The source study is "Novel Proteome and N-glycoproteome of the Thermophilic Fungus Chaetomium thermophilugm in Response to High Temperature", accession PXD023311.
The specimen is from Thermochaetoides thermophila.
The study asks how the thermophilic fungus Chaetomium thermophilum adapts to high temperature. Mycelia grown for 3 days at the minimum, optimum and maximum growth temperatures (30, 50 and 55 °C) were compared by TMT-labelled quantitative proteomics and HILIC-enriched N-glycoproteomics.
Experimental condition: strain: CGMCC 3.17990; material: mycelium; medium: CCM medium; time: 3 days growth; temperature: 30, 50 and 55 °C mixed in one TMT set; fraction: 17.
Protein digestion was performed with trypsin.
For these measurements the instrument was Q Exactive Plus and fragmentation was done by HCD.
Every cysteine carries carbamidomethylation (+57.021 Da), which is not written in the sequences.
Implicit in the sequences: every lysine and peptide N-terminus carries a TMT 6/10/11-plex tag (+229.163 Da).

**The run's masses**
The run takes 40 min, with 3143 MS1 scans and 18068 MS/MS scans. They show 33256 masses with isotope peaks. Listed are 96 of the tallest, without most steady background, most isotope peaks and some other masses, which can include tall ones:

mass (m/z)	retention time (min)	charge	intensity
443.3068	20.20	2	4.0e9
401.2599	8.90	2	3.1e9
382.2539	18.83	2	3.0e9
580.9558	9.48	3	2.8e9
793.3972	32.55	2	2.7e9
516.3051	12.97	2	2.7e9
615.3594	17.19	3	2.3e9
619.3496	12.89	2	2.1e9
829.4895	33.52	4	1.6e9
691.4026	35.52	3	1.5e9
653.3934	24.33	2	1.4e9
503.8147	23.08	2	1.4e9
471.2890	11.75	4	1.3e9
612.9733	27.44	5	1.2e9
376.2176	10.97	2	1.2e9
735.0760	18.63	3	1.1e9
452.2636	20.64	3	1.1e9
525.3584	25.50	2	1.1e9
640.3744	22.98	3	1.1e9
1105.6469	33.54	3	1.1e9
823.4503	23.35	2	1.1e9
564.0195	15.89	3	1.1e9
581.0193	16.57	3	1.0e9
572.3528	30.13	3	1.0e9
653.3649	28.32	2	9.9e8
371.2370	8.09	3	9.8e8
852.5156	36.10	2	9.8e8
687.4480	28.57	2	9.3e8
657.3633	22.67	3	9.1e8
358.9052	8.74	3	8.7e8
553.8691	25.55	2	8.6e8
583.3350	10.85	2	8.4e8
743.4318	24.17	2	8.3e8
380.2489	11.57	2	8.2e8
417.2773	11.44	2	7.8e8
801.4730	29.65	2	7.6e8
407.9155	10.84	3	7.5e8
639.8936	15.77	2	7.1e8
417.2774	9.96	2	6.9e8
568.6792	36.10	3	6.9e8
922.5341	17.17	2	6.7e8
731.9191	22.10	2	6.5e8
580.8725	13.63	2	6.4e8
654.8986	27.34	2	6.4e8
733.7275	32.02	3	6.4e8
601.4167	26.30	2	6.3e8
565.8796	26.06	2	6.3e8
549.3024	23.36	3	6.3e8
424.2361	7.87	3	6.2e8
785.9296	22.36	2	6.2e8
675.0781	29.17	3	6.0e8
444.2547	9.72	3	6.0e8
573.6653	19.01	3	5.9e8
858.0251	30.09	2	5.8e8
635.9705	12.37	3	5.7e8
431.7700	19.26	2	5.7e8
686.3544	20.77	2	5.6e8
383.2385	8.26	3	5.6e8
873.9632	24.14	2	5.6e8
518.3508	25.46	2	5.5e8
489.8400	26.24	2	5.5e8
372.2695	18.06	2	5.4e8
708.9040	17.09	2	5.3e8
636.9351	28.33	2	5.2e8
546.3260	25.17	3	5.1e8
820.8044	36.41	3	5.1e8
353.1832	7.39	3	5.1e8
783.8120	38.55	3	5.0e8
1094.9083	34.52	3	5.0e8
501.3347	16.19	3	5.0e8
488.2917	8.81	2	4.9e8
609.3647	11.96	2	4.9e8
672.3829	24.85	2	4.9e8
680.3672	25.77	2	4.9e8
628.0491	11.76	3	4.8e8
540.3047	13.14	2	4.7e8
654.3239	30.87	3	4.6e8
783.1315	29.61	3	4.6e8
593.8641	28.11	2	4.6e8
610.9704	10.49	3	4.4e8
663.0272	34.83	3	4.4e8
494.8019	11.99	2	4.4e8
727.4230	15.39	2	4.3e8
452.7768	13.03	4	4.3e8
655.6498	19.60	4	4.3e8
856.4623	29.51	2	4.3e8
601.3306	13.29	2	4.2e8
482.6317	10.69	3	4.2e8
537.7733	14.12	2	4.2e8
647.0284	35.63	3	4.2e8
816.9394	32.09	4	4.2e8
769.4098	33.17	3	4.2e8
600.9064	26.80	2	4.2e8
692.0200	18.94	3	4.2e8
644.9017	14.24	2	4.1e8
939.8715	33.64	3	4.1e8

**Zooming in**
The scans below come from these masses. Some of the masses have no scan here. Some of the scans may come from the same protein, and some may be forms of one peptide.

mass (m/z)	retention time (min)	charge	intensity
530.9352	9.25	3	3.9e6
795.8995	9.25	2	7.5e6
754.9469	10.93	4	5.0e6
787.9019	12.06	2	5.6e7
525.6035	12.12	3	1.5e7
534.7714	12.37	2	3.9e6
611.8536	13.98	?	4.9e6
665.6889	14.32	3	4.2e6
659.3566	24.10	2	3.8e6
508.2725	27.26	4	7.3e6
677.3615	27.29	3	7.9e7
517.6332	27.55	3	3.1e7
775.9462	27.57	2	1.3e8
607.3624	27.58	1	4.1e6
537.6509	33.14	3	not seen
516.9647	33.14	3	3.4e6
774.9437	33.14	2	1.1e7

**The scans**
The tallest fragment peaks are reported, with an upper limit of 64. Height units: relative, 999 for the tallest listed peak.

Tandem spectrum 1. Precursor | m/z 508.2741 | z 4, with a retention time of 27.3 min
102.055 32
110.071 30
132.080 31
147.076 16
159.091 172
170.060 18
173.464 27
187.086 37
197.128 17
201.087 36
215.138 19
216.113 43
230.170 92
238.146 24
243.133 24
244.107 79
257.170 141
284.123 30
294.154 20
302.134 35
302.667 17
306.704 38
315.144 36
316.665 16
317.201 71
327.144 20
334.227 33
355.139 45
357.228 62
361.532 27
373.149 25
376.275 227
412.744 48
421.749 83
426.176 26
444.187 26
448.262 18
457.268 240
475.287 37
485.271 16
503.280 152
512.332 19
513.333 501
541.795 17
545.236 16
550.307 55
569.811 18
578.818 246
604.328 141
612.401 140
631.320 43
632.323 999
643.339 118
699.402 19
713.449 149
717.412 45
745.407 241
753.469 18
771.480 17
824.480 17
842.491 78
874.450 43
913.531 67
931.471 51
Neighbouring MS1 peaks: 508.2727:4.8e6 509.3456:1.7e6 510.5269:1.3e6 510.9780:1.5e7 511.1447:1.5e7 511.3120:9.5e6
Sequences that fit: {"SWEIEGWAETVHK": "99%"}
Protein: NIPSNAP domain-containing protein (CTHT_0010700, G0S0N9, Chaetomium thermophilum)
Fragment ions:
  376.275 y1+
  513.333 y2+
  257.170 y2++
  612.401 y3+
  306.704 y3++
  713.449 y4+
  357.228 y4++
  842.491 y5+
  421.749 y5++
  913.531 y6+
  457.268 y6++
  550.307 y7++
  578.818 y8++
  643.339 y9++
  317.201 b1+
  503.280 b2+
  632.323 b3+
  745.407 b4+
  874.450 b5+
  931.471 b6+
  824.480 y5-H2O+
  412.744 y5-H2O++
  448.262 y6-H2O++
  541.795 y7-NH3++
  569.811 y8-H2O++
  485.271 b2-H2O+
  475.287 a2+
  604.328 a3+
  717.412 a4+
  201.087 AE internal
  215.138 EI-CO internal
  216.113 GW-CO internal
  243.133 EI internal
  244.107 GW internal
  284.123 AET-H2O internal
  302.134 AET internal
  315.144 GWA internal
  355.139 EGW-H2O internal
  373.149 EGW internal
  444.187 EGWA internal
  102.055 immonium E
  110.071 immonium H
  159.091 immonium W
  230.170 tag ion

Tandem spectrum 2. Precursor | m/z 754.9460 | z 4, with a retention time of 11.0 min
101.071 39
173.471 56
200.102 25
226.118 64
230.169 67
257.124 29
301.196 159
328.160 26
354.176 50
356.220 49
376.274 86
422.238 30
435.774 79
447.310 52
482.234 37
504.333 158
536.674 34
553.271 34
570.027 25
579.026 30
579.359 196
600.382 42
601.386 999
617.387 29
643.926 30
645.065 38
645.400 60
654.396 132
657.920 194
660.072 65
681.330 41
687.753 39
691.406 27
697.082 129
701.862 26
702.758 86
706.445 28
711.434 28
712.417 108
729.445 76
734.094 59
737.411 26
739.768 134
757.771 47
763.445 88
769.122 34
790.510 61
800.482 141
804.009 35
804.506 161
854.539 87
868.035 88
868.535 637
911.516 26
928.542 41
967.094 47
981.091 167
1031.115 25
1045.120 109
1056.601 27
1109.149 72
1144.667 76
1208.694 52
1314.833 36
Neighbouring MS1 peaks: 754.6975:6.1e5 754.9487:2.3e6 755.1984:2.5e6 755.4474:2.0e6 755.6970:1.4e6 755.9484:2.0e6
Sequences that fit: {"AKPDSKPPVQPQQQAQPGAK": "98%"}
Protein: Uncharacterized protein (CTHT_0011520, G0S0W9, Chaetomium thermophilum)
Fragment ions:
  376.274 y1+
  447.310 y2+
  504.333 y3+
  601.386 y4+
  301.196 y4++
  729.445 y5+
  800.482 y6+
  928.542 y7+
  1056.601 y8+
  435.774 b4++
  1314.833 b6+
  657.920 b6++
  706.445 b7++
  804.506 b9++
  536.674 b9+++
  868.535 b10++
  579.359 b10+++
  981.091 b12++
  654.396 b12+++
  1045.120 b13++
  697.082 b13+++
  1109.149 b14++
  739.768 b14+++
  1144.667 b15++
  763.445 b15+++
  1208.694 b16++
  712.417 y5-NH3+
  911.516 y7-NH3+
  200.102 QA internal
  226.118 QP internal
  257.124 QQ internal
  328.160 QQA internal
  354.176 QPQ internal
  422.238 PPVQ internal
  482.234 QPQQ internal
  553.271 PQQQA internal
  681.330 PQQQAQ internal
  101.071 immonium Q
  230.169 tag ion

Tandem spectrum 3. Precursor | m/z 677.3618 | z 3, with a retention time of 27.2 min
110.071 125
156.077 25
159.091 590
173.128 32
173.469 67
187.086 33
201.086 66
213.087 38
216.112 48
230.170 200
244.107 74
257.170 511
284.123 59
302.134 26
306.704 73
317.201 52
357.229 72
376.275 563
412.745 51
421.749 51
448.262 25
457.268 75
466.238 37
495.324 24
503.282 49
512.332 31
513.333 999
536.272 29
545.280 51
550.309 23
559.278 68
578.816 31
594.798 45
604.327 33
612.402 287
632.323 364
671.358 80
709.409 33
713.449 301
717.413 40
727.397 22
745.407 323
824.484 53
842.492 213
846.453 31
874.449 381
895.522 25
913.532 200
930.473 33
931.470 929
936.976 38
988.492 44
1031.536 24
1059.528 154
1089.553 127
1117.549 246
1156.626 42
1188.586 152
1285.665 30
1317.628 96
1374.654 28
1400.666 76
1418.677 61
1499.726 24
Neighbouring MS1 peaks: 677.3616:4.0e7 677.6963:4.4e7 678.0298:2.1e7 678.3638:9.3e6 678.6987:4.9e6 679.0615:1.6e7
The same neutral mass as scan 1, in a different charge state and at about the same time. Recurring here: scan 1's y4+, y4++, y5+, y5++, y6+, y6++, y7++ and y8++.
Sequences that fit: {"SWEIEGWAETVHK": "99%"}
Protein: NIPSNAP domain-containing protein (CTHT_0010700, G0S0N9, Chaetomium thermophilum)
Fragment ions:
  376.275 y1+
  513.333 y2+
  257.170 y2++
  612.402 y3+
  306.704 y3++
  713.449 y4+
  357.229 y4++
  842.492 y5+
  421.749 y5++
  913.532 y6+
  457.268 y6++
  550.309 y7++
  1156.626 y8+
  578.816 y8++
  1285.665 y9+
  317.201 b1+
  503.282 b2+
  632.323 b3+
  745.407 b4+
  874.449 b5+
  931.470 b6+
  1117.549 b7+
  1188.586 b8+
  1317.628 b9+
  1418.677 b10+
  495.324 y2-H2O+
  824.484 y5-H2O+
  412.745 y5-H2O++
  895.522 y6-H2O+
  448.262 y6-H2O++
  727.397 b4-H2O+
  1400.666 b10-H2O+
  1499.726 b11-H2O+
  604.327 a3+
  717.413 a4+
  846.453 a5+
  1089.553 a7+
  671.358 precursor-H2O+++
  201.086 AE internal
  216.112 GW-CO internal
  244.107 GW internal
  284.123 AET-H2O internal
  302.134 AET internal
  110.071 immonium H
  159.091 immonium W
  230.170 tag ion

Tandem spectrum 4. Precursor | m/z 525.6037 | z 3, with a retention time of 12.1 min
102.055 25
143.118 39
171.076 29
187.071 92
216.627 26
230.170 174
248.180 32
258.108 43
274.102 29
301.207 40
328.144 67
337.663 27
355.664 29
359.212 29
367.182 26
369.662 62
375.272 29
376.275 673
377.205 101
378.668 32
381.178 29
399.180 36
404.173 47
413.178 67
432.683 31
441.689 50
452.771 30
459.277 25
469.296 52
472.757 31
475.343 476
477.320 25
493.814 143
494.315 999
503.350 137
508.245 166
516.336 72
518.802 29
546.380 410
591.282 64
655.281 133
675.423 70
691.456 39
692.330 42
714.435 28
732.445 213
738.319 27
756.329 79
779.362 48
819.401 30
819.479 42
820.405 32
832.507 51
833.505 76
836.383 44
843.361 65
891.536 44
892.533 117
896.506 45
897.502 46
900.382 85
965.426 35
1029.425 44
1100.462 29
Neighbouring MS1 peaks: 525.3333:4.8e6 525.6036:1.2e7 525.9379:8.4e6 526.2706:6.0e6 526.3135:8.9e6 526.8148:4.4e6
Sequences that fit: {"M[+15.9949]MM[+15.9949]TSGEAVK": "95%"}
Protein: ADP/ATP translocase (CTHT_0015330, G0S1Y8, Chaetomium thermophilum)
Fragment ions:
  376.275 y1+
  475.343 y2+
  546.380 y3+
  675.423 y4+
  732.445 y5+
  819.479 y6+
  377.205 b1+
  508.245 b2+
  655.281 b3+
  756.329 b4+
  843.361 b5+
  900.382 b6+
  1029.425 b7+
  1100.462 b8+
  714.435 y5-H2O+
  591.282 b3-CH4SO+
  692.330 b4-CH4SO+
  738.319 b4-H2O+
  779.362 b5-CH4SO+
  836.383 b6-CH4SO+
  965.426 b7-CH4SO+
  187.071 GE internal
  258.108 GEA internal
  274.102 SGE internal
  102.055 immonium E
  230.170 tag ion

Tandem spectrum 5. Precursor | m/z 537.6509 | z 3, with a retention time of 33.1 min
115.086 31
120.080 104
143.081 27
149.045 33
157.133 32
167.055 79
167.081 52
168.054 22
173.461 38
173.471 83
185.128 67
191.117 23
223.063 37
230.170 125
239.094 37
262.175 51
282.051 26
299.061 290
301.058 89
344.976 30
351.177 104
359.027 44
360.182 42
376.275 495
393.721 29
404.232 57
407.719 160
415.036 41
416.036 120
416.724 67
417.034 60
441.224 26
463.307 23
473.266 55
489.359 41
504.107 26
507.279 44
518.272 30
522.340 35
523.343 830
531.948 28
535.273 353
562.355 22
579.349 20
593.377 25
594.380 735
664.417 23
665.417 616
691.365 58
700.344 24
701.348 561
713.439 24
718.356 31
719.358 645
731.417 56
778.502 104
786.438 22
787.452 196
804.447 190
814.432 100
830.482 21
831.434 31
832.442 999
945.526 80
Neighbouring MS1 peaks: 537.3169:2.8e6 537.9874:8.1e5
Sequences that fit: {"SSMPSLLAAFK picked at isotope +1": "99%"}
Protein: Uncharacterized protein (CTHT_0011520, G0S0W9, Chaetomium thermophilum)
Fragment ions:
  376.275 y1+
  523.343 y2+
  262.175 y2++
  594.380 y3+
  665.417 y4+
  778.502 y5+
  404.232 b2+
  535.273 b3+
  719.358 b5+
  832.442 b6+
  945.526 b7+
  701.348 b5-H2O+
  814.432 b6-H2O+
  507.279 a3+
  691.365 a5+
  804.447 a6+
  115.086 AA-CO internal
  143.081 AA internal
  157.133 LA-CO internal
  185.128 LA internal
  120.080 immonium F
  230.170 tag ion

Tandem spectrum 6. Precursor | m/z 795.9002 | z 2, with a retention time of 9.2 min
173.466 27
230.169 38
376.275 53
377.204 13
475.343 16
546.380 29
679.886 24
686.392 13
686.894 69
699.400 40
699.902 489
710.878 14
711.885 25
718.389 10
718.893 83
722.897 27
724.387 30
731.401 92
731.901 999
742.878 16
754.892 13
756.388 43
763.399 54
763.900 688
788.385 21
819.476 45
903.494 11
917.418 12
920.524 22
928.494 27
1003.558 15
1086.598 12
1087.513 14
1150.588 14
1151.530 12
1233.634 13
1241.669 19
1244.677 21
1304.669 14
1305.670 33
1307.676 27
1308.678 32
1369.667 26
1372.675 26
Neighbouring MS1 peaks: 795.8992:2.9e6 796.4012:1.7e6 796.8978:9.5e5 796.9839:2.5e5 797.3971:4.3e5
Sequences that fit: {"M[+31.9898]MM[+15.9949]TSGEAVK": "20%", "M[+31.9898]M[+15.9949]MTSGEAVK": "15%", "MM[+31.9898]M[+15.9949]TSGEAVK": "5%", "something unlisted": "60%"}
Protein: ADP/ATP translocase (CTHT_0015330, G0S1Y8, Chaetomium thermophilum), if the peptide is right
Fragment ions, taking the likeliest candidate:
  376.275 y1+
  475.343 y2+
  546.380 y3+
  819.476 y6+
  920.524 y7+
  903.494 y7-NH3+
  1003.558 y8-CH4SO+
  1151.530 b9-CH4SO+
  763.900 precursor-CH4SO++
  230.169 tag ion

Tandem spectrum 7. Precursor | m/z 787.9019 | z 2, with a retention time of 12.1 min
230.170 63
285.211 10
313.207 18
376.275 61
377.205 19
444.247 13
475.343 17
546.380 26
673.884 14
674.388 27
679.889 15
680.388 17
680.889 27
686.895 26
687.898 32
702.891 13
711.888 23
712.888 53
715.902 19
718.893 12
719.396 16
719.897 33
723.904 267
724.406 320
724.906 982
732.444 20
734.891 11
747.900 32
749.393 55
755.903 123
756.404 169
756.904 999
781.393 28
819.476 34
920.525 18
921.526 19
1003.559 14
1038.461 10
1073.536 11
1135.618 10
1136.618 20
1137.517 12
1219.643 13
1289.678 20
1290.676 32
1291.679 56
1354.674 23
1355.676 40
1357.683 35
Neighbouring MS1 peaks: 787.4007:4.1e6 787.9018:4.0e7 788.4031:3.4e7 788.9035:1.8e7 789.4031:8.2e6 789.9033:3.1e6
Same neutral mass as scan 4, in a different charge state and at about the same time. Shared peaks include scan 4's b1+, y1+, y2+, y3+, y5+ and y6+.
Sequences that fit: {"M[+15.9949]MM[+15.9949]TSGEAVK": "55%", "M[+15.9949]M[+15.9949]MTSGEAVK": "35%"}
Protein: ADP/ATP translocase (CTHT_0015330, G0S1Y8, Chaetomium thermophilum)
Fragment ions, taking the likeliest candidate:
  376.275 y1+
  475.343 y2+
  546.380 y3+
  732.444 y5+
  819.476 y6+
  920.525 y7+
  377.205 b1+
  1003.559 y8-CH4SO+
  444.247 b2-CH4SO+
  755.903 precursor-CH4SO++
  230.170 tag ion
  756.404 precursor-CH4SO++ 13C
  921.526 y7+ 13C

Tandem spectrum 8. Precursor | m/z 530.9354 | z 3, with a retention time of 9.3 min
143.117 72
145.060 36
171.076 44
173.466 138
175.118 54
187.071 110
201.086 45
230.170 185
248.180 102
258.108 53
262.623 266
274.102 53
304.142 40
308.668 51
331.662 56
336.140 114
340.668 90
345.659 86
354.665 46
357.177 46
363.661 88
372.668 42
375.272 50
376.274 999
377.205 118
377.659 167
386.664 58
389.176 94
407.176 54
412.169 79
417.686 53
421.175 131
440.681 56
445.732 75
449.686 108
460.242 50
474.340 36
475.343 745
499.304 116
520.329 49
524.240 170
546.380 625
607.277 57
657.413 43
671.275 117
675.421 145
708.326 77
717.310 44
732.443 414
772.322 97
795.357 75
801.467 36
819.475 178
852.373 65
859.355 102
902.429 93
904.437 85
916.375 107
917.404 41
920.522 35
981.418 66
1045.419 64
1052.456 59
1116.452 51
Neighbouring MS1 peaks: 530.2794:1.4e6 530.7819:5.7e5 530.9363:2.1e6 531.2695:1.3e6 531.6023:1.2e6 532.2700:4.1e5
Against scan 4, the neutral mass is about 16.00 Da heavier. The peaks in common include that scan's y1+, y2+, y3+, y4+, y5+ and y6+. Moved by the same mass: that scan's b2+ to 524.240, b3+ to 671.275, b4+ to 772.322, b5+ to 859.355, b6+ to 916.375.
Sequences that fit: {"M[+31.9898]MM[+15.9949]TSGEAVK": "50%", "MM[+31.9898]M[+15.9949]TSGEAVK": "40%"}
Protein: ADP/ATP translocase (CTHT_0015330, G0S1Y8, Chaetomium thermophilum)
Fragment ions, taking the likeliest candidate:
  376.274 y1+
  475.343 y2+
  546.380 y3+
  675.421 y4+
  732.443 y5+
  819.475 y6+
  920.522 y7+
  524.240 b2+
  671.275 b3+
  772.322 b4+
  859.355 b5+
  916.375 b6+
  1045.419 b7+
  1116.452 b8+
  657.413 y4-H2O+
  801.467 y6-H2O+
  607.277 b3-CH4SO+
  708.326 b4-CH4SO+
  795.357 b5-CH4SO+
  852.373 b6-CH4SO+
  981.418 b7-CH4SO+
  1052.456 b8-CH4SO+
  145.060 SG internal
  187.071 GE internal
  201.086 EA internal
  258.108 GEA internal
  274.102 SGE internal
  357.177 GEAV internal
  230.170 tag ion

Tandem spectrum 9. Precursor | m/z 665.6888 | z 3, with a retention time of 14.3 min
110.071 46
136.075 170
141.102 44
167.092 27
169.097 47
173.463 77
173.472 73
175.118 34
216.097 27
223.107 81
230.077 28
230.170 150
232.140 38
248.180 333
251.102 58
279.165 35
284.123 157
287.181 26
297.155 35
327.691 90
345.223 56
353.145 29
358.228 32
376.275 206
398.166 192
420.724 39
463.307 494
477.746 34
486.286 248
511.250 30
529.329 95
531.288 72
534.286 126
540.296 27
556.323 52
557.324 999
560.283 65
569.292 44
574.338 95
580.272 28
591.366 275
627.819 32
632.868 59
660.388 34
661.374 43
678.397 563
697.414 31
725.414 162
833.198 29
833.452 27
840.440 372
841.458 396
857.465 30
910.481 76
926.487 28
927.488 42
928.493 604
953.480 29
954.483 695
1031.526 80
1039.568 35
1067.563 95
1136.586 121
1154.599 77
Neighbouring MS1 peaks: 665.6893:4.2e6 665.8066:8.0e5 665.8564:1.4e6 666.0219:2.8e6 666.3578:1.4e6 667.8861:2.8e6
Sequences that fit: {"GAQAPADNISYSQSK": "99%"}
Protein: Uncharacterized protein (CTHT_0011520, G0S0W9, Chaetomium thermophilum)
Fragment ions:
  376.275 y1+
  463.307 y2+
  591.366 y3+
  678.397 y4+
  841.458 y5+
  928.493 y6+
  358.228 b2+
  486.286 b3+
  557.324 b4+
  725.414 b6+
  840.440 b7+
  954.483 b8+
  1067.563 b9+
  1154.599 b10+
  574.338 y3-NH3+
  287.181 y3-H2O++
  660.388 y4-H2O+
  661.374 y4-NH3+
  910.481 y6-H2O+
  540.296 b4-NH3+
  1136.586 b10-H2O+
  529.329 a4+
  697.414 a6+
  926.487 a8+
  1039.568 a9+
  141.102 AP-CO internal
  169.097 AP internal
  216.097 SQ internal
  223.107 SY-CO internal
  230.077 DN internal
  251.102 SY internal
  284.123 PAD internal
  297.155 QAP internal
  398.166 PADN internal
  511.250 PADNI internal
  136.075 immonium Y
  230.170 tag ion

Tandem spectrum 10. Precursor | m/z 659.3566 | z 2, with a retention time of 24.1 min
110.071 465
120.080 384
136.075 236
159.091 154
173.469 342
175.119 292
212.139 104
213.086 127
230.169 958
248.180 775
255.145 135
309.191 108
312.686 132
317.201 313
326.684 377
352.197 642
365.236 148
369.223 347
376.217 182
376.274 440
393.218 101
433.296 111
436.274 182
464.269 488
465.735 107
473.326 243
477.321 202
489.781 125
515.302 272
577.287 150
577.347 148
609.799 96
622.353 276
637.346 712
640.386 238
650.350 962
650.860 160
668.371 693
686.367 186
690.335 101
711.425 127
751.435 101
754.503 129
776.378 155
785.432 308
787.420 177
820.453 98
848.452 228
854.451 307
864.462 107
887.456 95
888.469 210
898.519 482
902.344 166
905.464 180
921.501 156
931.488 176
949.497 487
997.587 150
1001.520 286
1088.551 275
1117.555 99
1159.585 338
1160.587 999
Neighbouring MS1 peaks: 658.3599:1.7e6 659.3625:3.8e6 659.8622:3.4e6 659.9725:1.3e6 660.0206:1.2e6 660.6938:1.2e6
Sequences that fit: {"SFWPTTPPR": "99%"}
Protein: NIPSNAP domain-containing protein (CTHT_0010700, G0S0N9, Chaetomium thermophilum)
Fragment ions:
  175.119 y1+
  369.223 y3+
  668.371 y6+
  854.451 y7+
  1001.520 y8+
  317.201 b1+
  464.269 b2+
  650.350 b3+
  848.452 b5+
  949.497 b6+
  255.145 y2-NH3+
  352.197 y3-NH3+
  931.488 b6-H2O+
  436.274 a2+
  622.353 a3+
  820.453 a5+
  921.501 a6+
  120.080 immonium F
  159.091 immonium W
  230.169 tag ion

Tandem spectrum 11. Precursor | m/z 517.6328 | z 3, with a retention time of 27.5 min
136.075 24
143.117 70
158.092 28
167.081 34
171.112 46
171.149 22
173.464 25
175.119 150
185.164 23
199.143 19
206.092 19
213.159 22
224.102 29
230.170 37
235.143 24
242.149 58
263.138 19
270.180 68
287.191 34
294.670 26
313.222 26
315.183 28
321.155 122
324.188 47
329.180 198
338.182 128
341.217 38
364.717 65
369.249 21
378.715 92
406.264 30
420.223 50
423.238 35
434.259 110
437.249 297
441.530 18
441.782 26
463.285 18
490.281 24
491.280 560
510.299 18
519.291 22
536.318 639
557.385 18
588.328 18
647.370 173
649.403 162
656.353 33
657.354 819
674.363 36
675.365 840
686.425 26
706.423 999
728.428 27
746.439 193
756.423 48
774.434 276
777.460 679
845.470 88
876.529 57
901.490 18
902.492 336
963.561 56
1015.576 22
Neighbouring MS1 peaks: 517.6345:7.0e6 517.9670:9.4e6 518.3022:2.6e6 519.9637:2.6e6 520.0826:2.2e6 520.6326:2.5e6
Sequences that fit: {"GFGPSVAGIVVYR": "99%"}
Protein: ADP/ATP translocase (CTHT_0015330, G0S1Y8, Chaetomium thermophilum)
Fragment ions:
  175.119 y1+
  338.182 y2+
  437.249 y3+
  536.318 y4+
  649.403 y5+
  706.423 y6+
  777.460 y7+
  876.529 y8+
  963.561 y9+
  287.191 b1+
  434.259 b2+
  491.280 b3+
  588.328 b4+
  675.365 b5+
  774.434 b6+
  845.470 b7+
  902.492 b8+
  1015.576 b9+
  158.092 y1-NH3+
  321.155 y2-NH3+
  420.223 y3-NH3+
  519.291 y4-NH3+
  657.354 b5-H2O+
  756.423 b6-H2O+
  406.264 a2+
  463.285 a3+
  647.370 a5+
  746.439 a6+
  143.117 VA-CO internal
  171.112 VA internal
  171.149 VV-CO internal
  185.164 IV-CO internal
  199.143 VV internal
  213.159 IV internal
  235.143 VY-CO internal
  242.149 AGI internal
  263.138 VY internal
  270.180 GIV internal
  341.217 VAGI internal
  369.249 GIVV internal
  136.075 immonium Y
  230.170 tag ion

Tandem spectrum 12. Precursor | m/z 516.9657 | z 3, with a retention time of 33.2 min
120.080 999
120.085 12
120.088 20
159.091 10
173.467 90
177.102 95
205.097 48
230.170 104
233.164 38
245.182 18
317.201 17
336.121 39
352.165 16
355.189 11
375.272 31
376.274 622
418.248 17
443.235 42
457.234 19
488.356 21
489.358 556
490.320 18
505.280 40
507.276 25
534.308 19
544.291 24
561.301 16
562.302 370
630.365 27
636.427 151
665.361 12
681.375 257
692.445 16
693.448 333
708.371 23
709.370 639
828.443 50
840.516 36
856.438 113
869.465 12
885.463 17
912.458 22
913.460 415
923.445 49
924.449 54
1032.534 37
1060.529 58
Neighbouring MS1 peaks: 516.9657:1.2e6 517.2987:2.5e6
Sequences that fit: {"STSGFFGFLK": "99%"}
Protein: Uncharacterized protein (CTHT_0011520, G0S0W9, Chaetomium thermophilum)
Fragment ions:
  376.274 y1+
  489.358 y2+
  245.182 y2++
  636.427 y3+
  693.448 y4+
  840.516 y5+
  317.201 b1+
  418.248 b2+
  505.280 b3+
  562.302 b4+
  709.370 b5+
  856.438 b6+
  913.460 b7+
  1060.529 b8+
  544.291 b4-H2O+
  534.308 a4+
  681.375 a5+
  828.443 a6+
  885.463 a7+
  1032.534 a8+
  177.102 GF-CO internal
  205.097 GF internal
  352.165 GFF internal
  120.080 immonium F
  230.170 tag ion

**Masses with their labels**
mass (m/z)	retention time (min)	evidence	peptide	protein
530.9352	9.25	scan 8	M[+31.9898]MM[+15.9949]TSGEAVK (site uncertain)	ADP/ATP translocase (G0S1Y8)
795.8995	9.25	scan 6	M[+31.9898]MM[+15.9949]TSGEAVK (only a guess)	ADP/ATP translocase (G0S1Y8), if the peptide is right
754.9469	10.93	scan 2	AKPDSKPPVQPQQQAQPGAK	Uncharacterized protein (G0S0W9)
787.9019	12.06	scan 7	M[+15.9949]MM[+15.9949]TSGEAVK (site uncertain)	ADP/ATP translocase (G0S1Y8)
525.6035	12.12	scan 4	M[+15.9949]MM[+15.9949]TSGEAVK	ADP/ATP translocase (G0S1Y8)
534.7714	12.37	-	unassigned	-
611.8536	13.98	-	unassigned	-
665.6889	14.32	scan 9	GAQAPADNISYSQSK	Uncharacterized protein (G0S0W9)
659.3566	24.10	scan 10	SFWPTTPPR	NIPSNAP domain-containing protein (G0S0N9)
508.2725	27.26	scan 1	SWEIEGWAETVHK	NIPSNAP domain-containing protein (G0S0N9)
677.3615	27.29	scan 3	SWEIEGWAETVHK	NIPSNAP domain-containing protein (G0S0N9)
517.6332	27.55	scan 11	GFGPSVAGIVVYR	ADP/ATP translocase (G0S1Y8)
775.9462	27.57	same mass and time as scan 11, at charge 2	GFGPSVAGIVVYR	ADP/ATP translocase (G0S1Y8)
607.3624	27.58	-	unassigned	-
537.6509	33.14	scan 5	SSMPSLLAAFK picked at isotope +1	Uncharacterized protein (G0S0W9)
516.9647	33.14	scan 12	STSGFFGFLK	Uncharacterized protein (G0S0W9)
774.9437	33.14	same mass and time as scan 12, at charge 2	STSGFFGFLK	Uncharacterized protein (G0S0W9)

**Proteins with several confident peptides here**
- Scans 1, 3 and 10: 2 peptides of NIPSNAP domain-containing protein (CTHT_0010700, G0S0N9, Chaetomium thermophilum). These scans cover residues 242-250 and 321-333 of its 355 residues.
- Scans 2, 5, 9 and 12: 4 peptides of Uncharacterized protein (CTHT_0011520, G0S0W9, Chaetomium thermophilum). These scans cover residues 489-503, 818-847 and 1290-1300 of its 1990 residues.
- Scans 4, 7, 8 and 11: 2 peptides of ADP/ATP translocase (CTHT_0015330, G0S1Y8, Chaetomium thermophilum). These scans cover residues 185-197 and 248-257 of its 315 residues. Scan 6 may belong here too.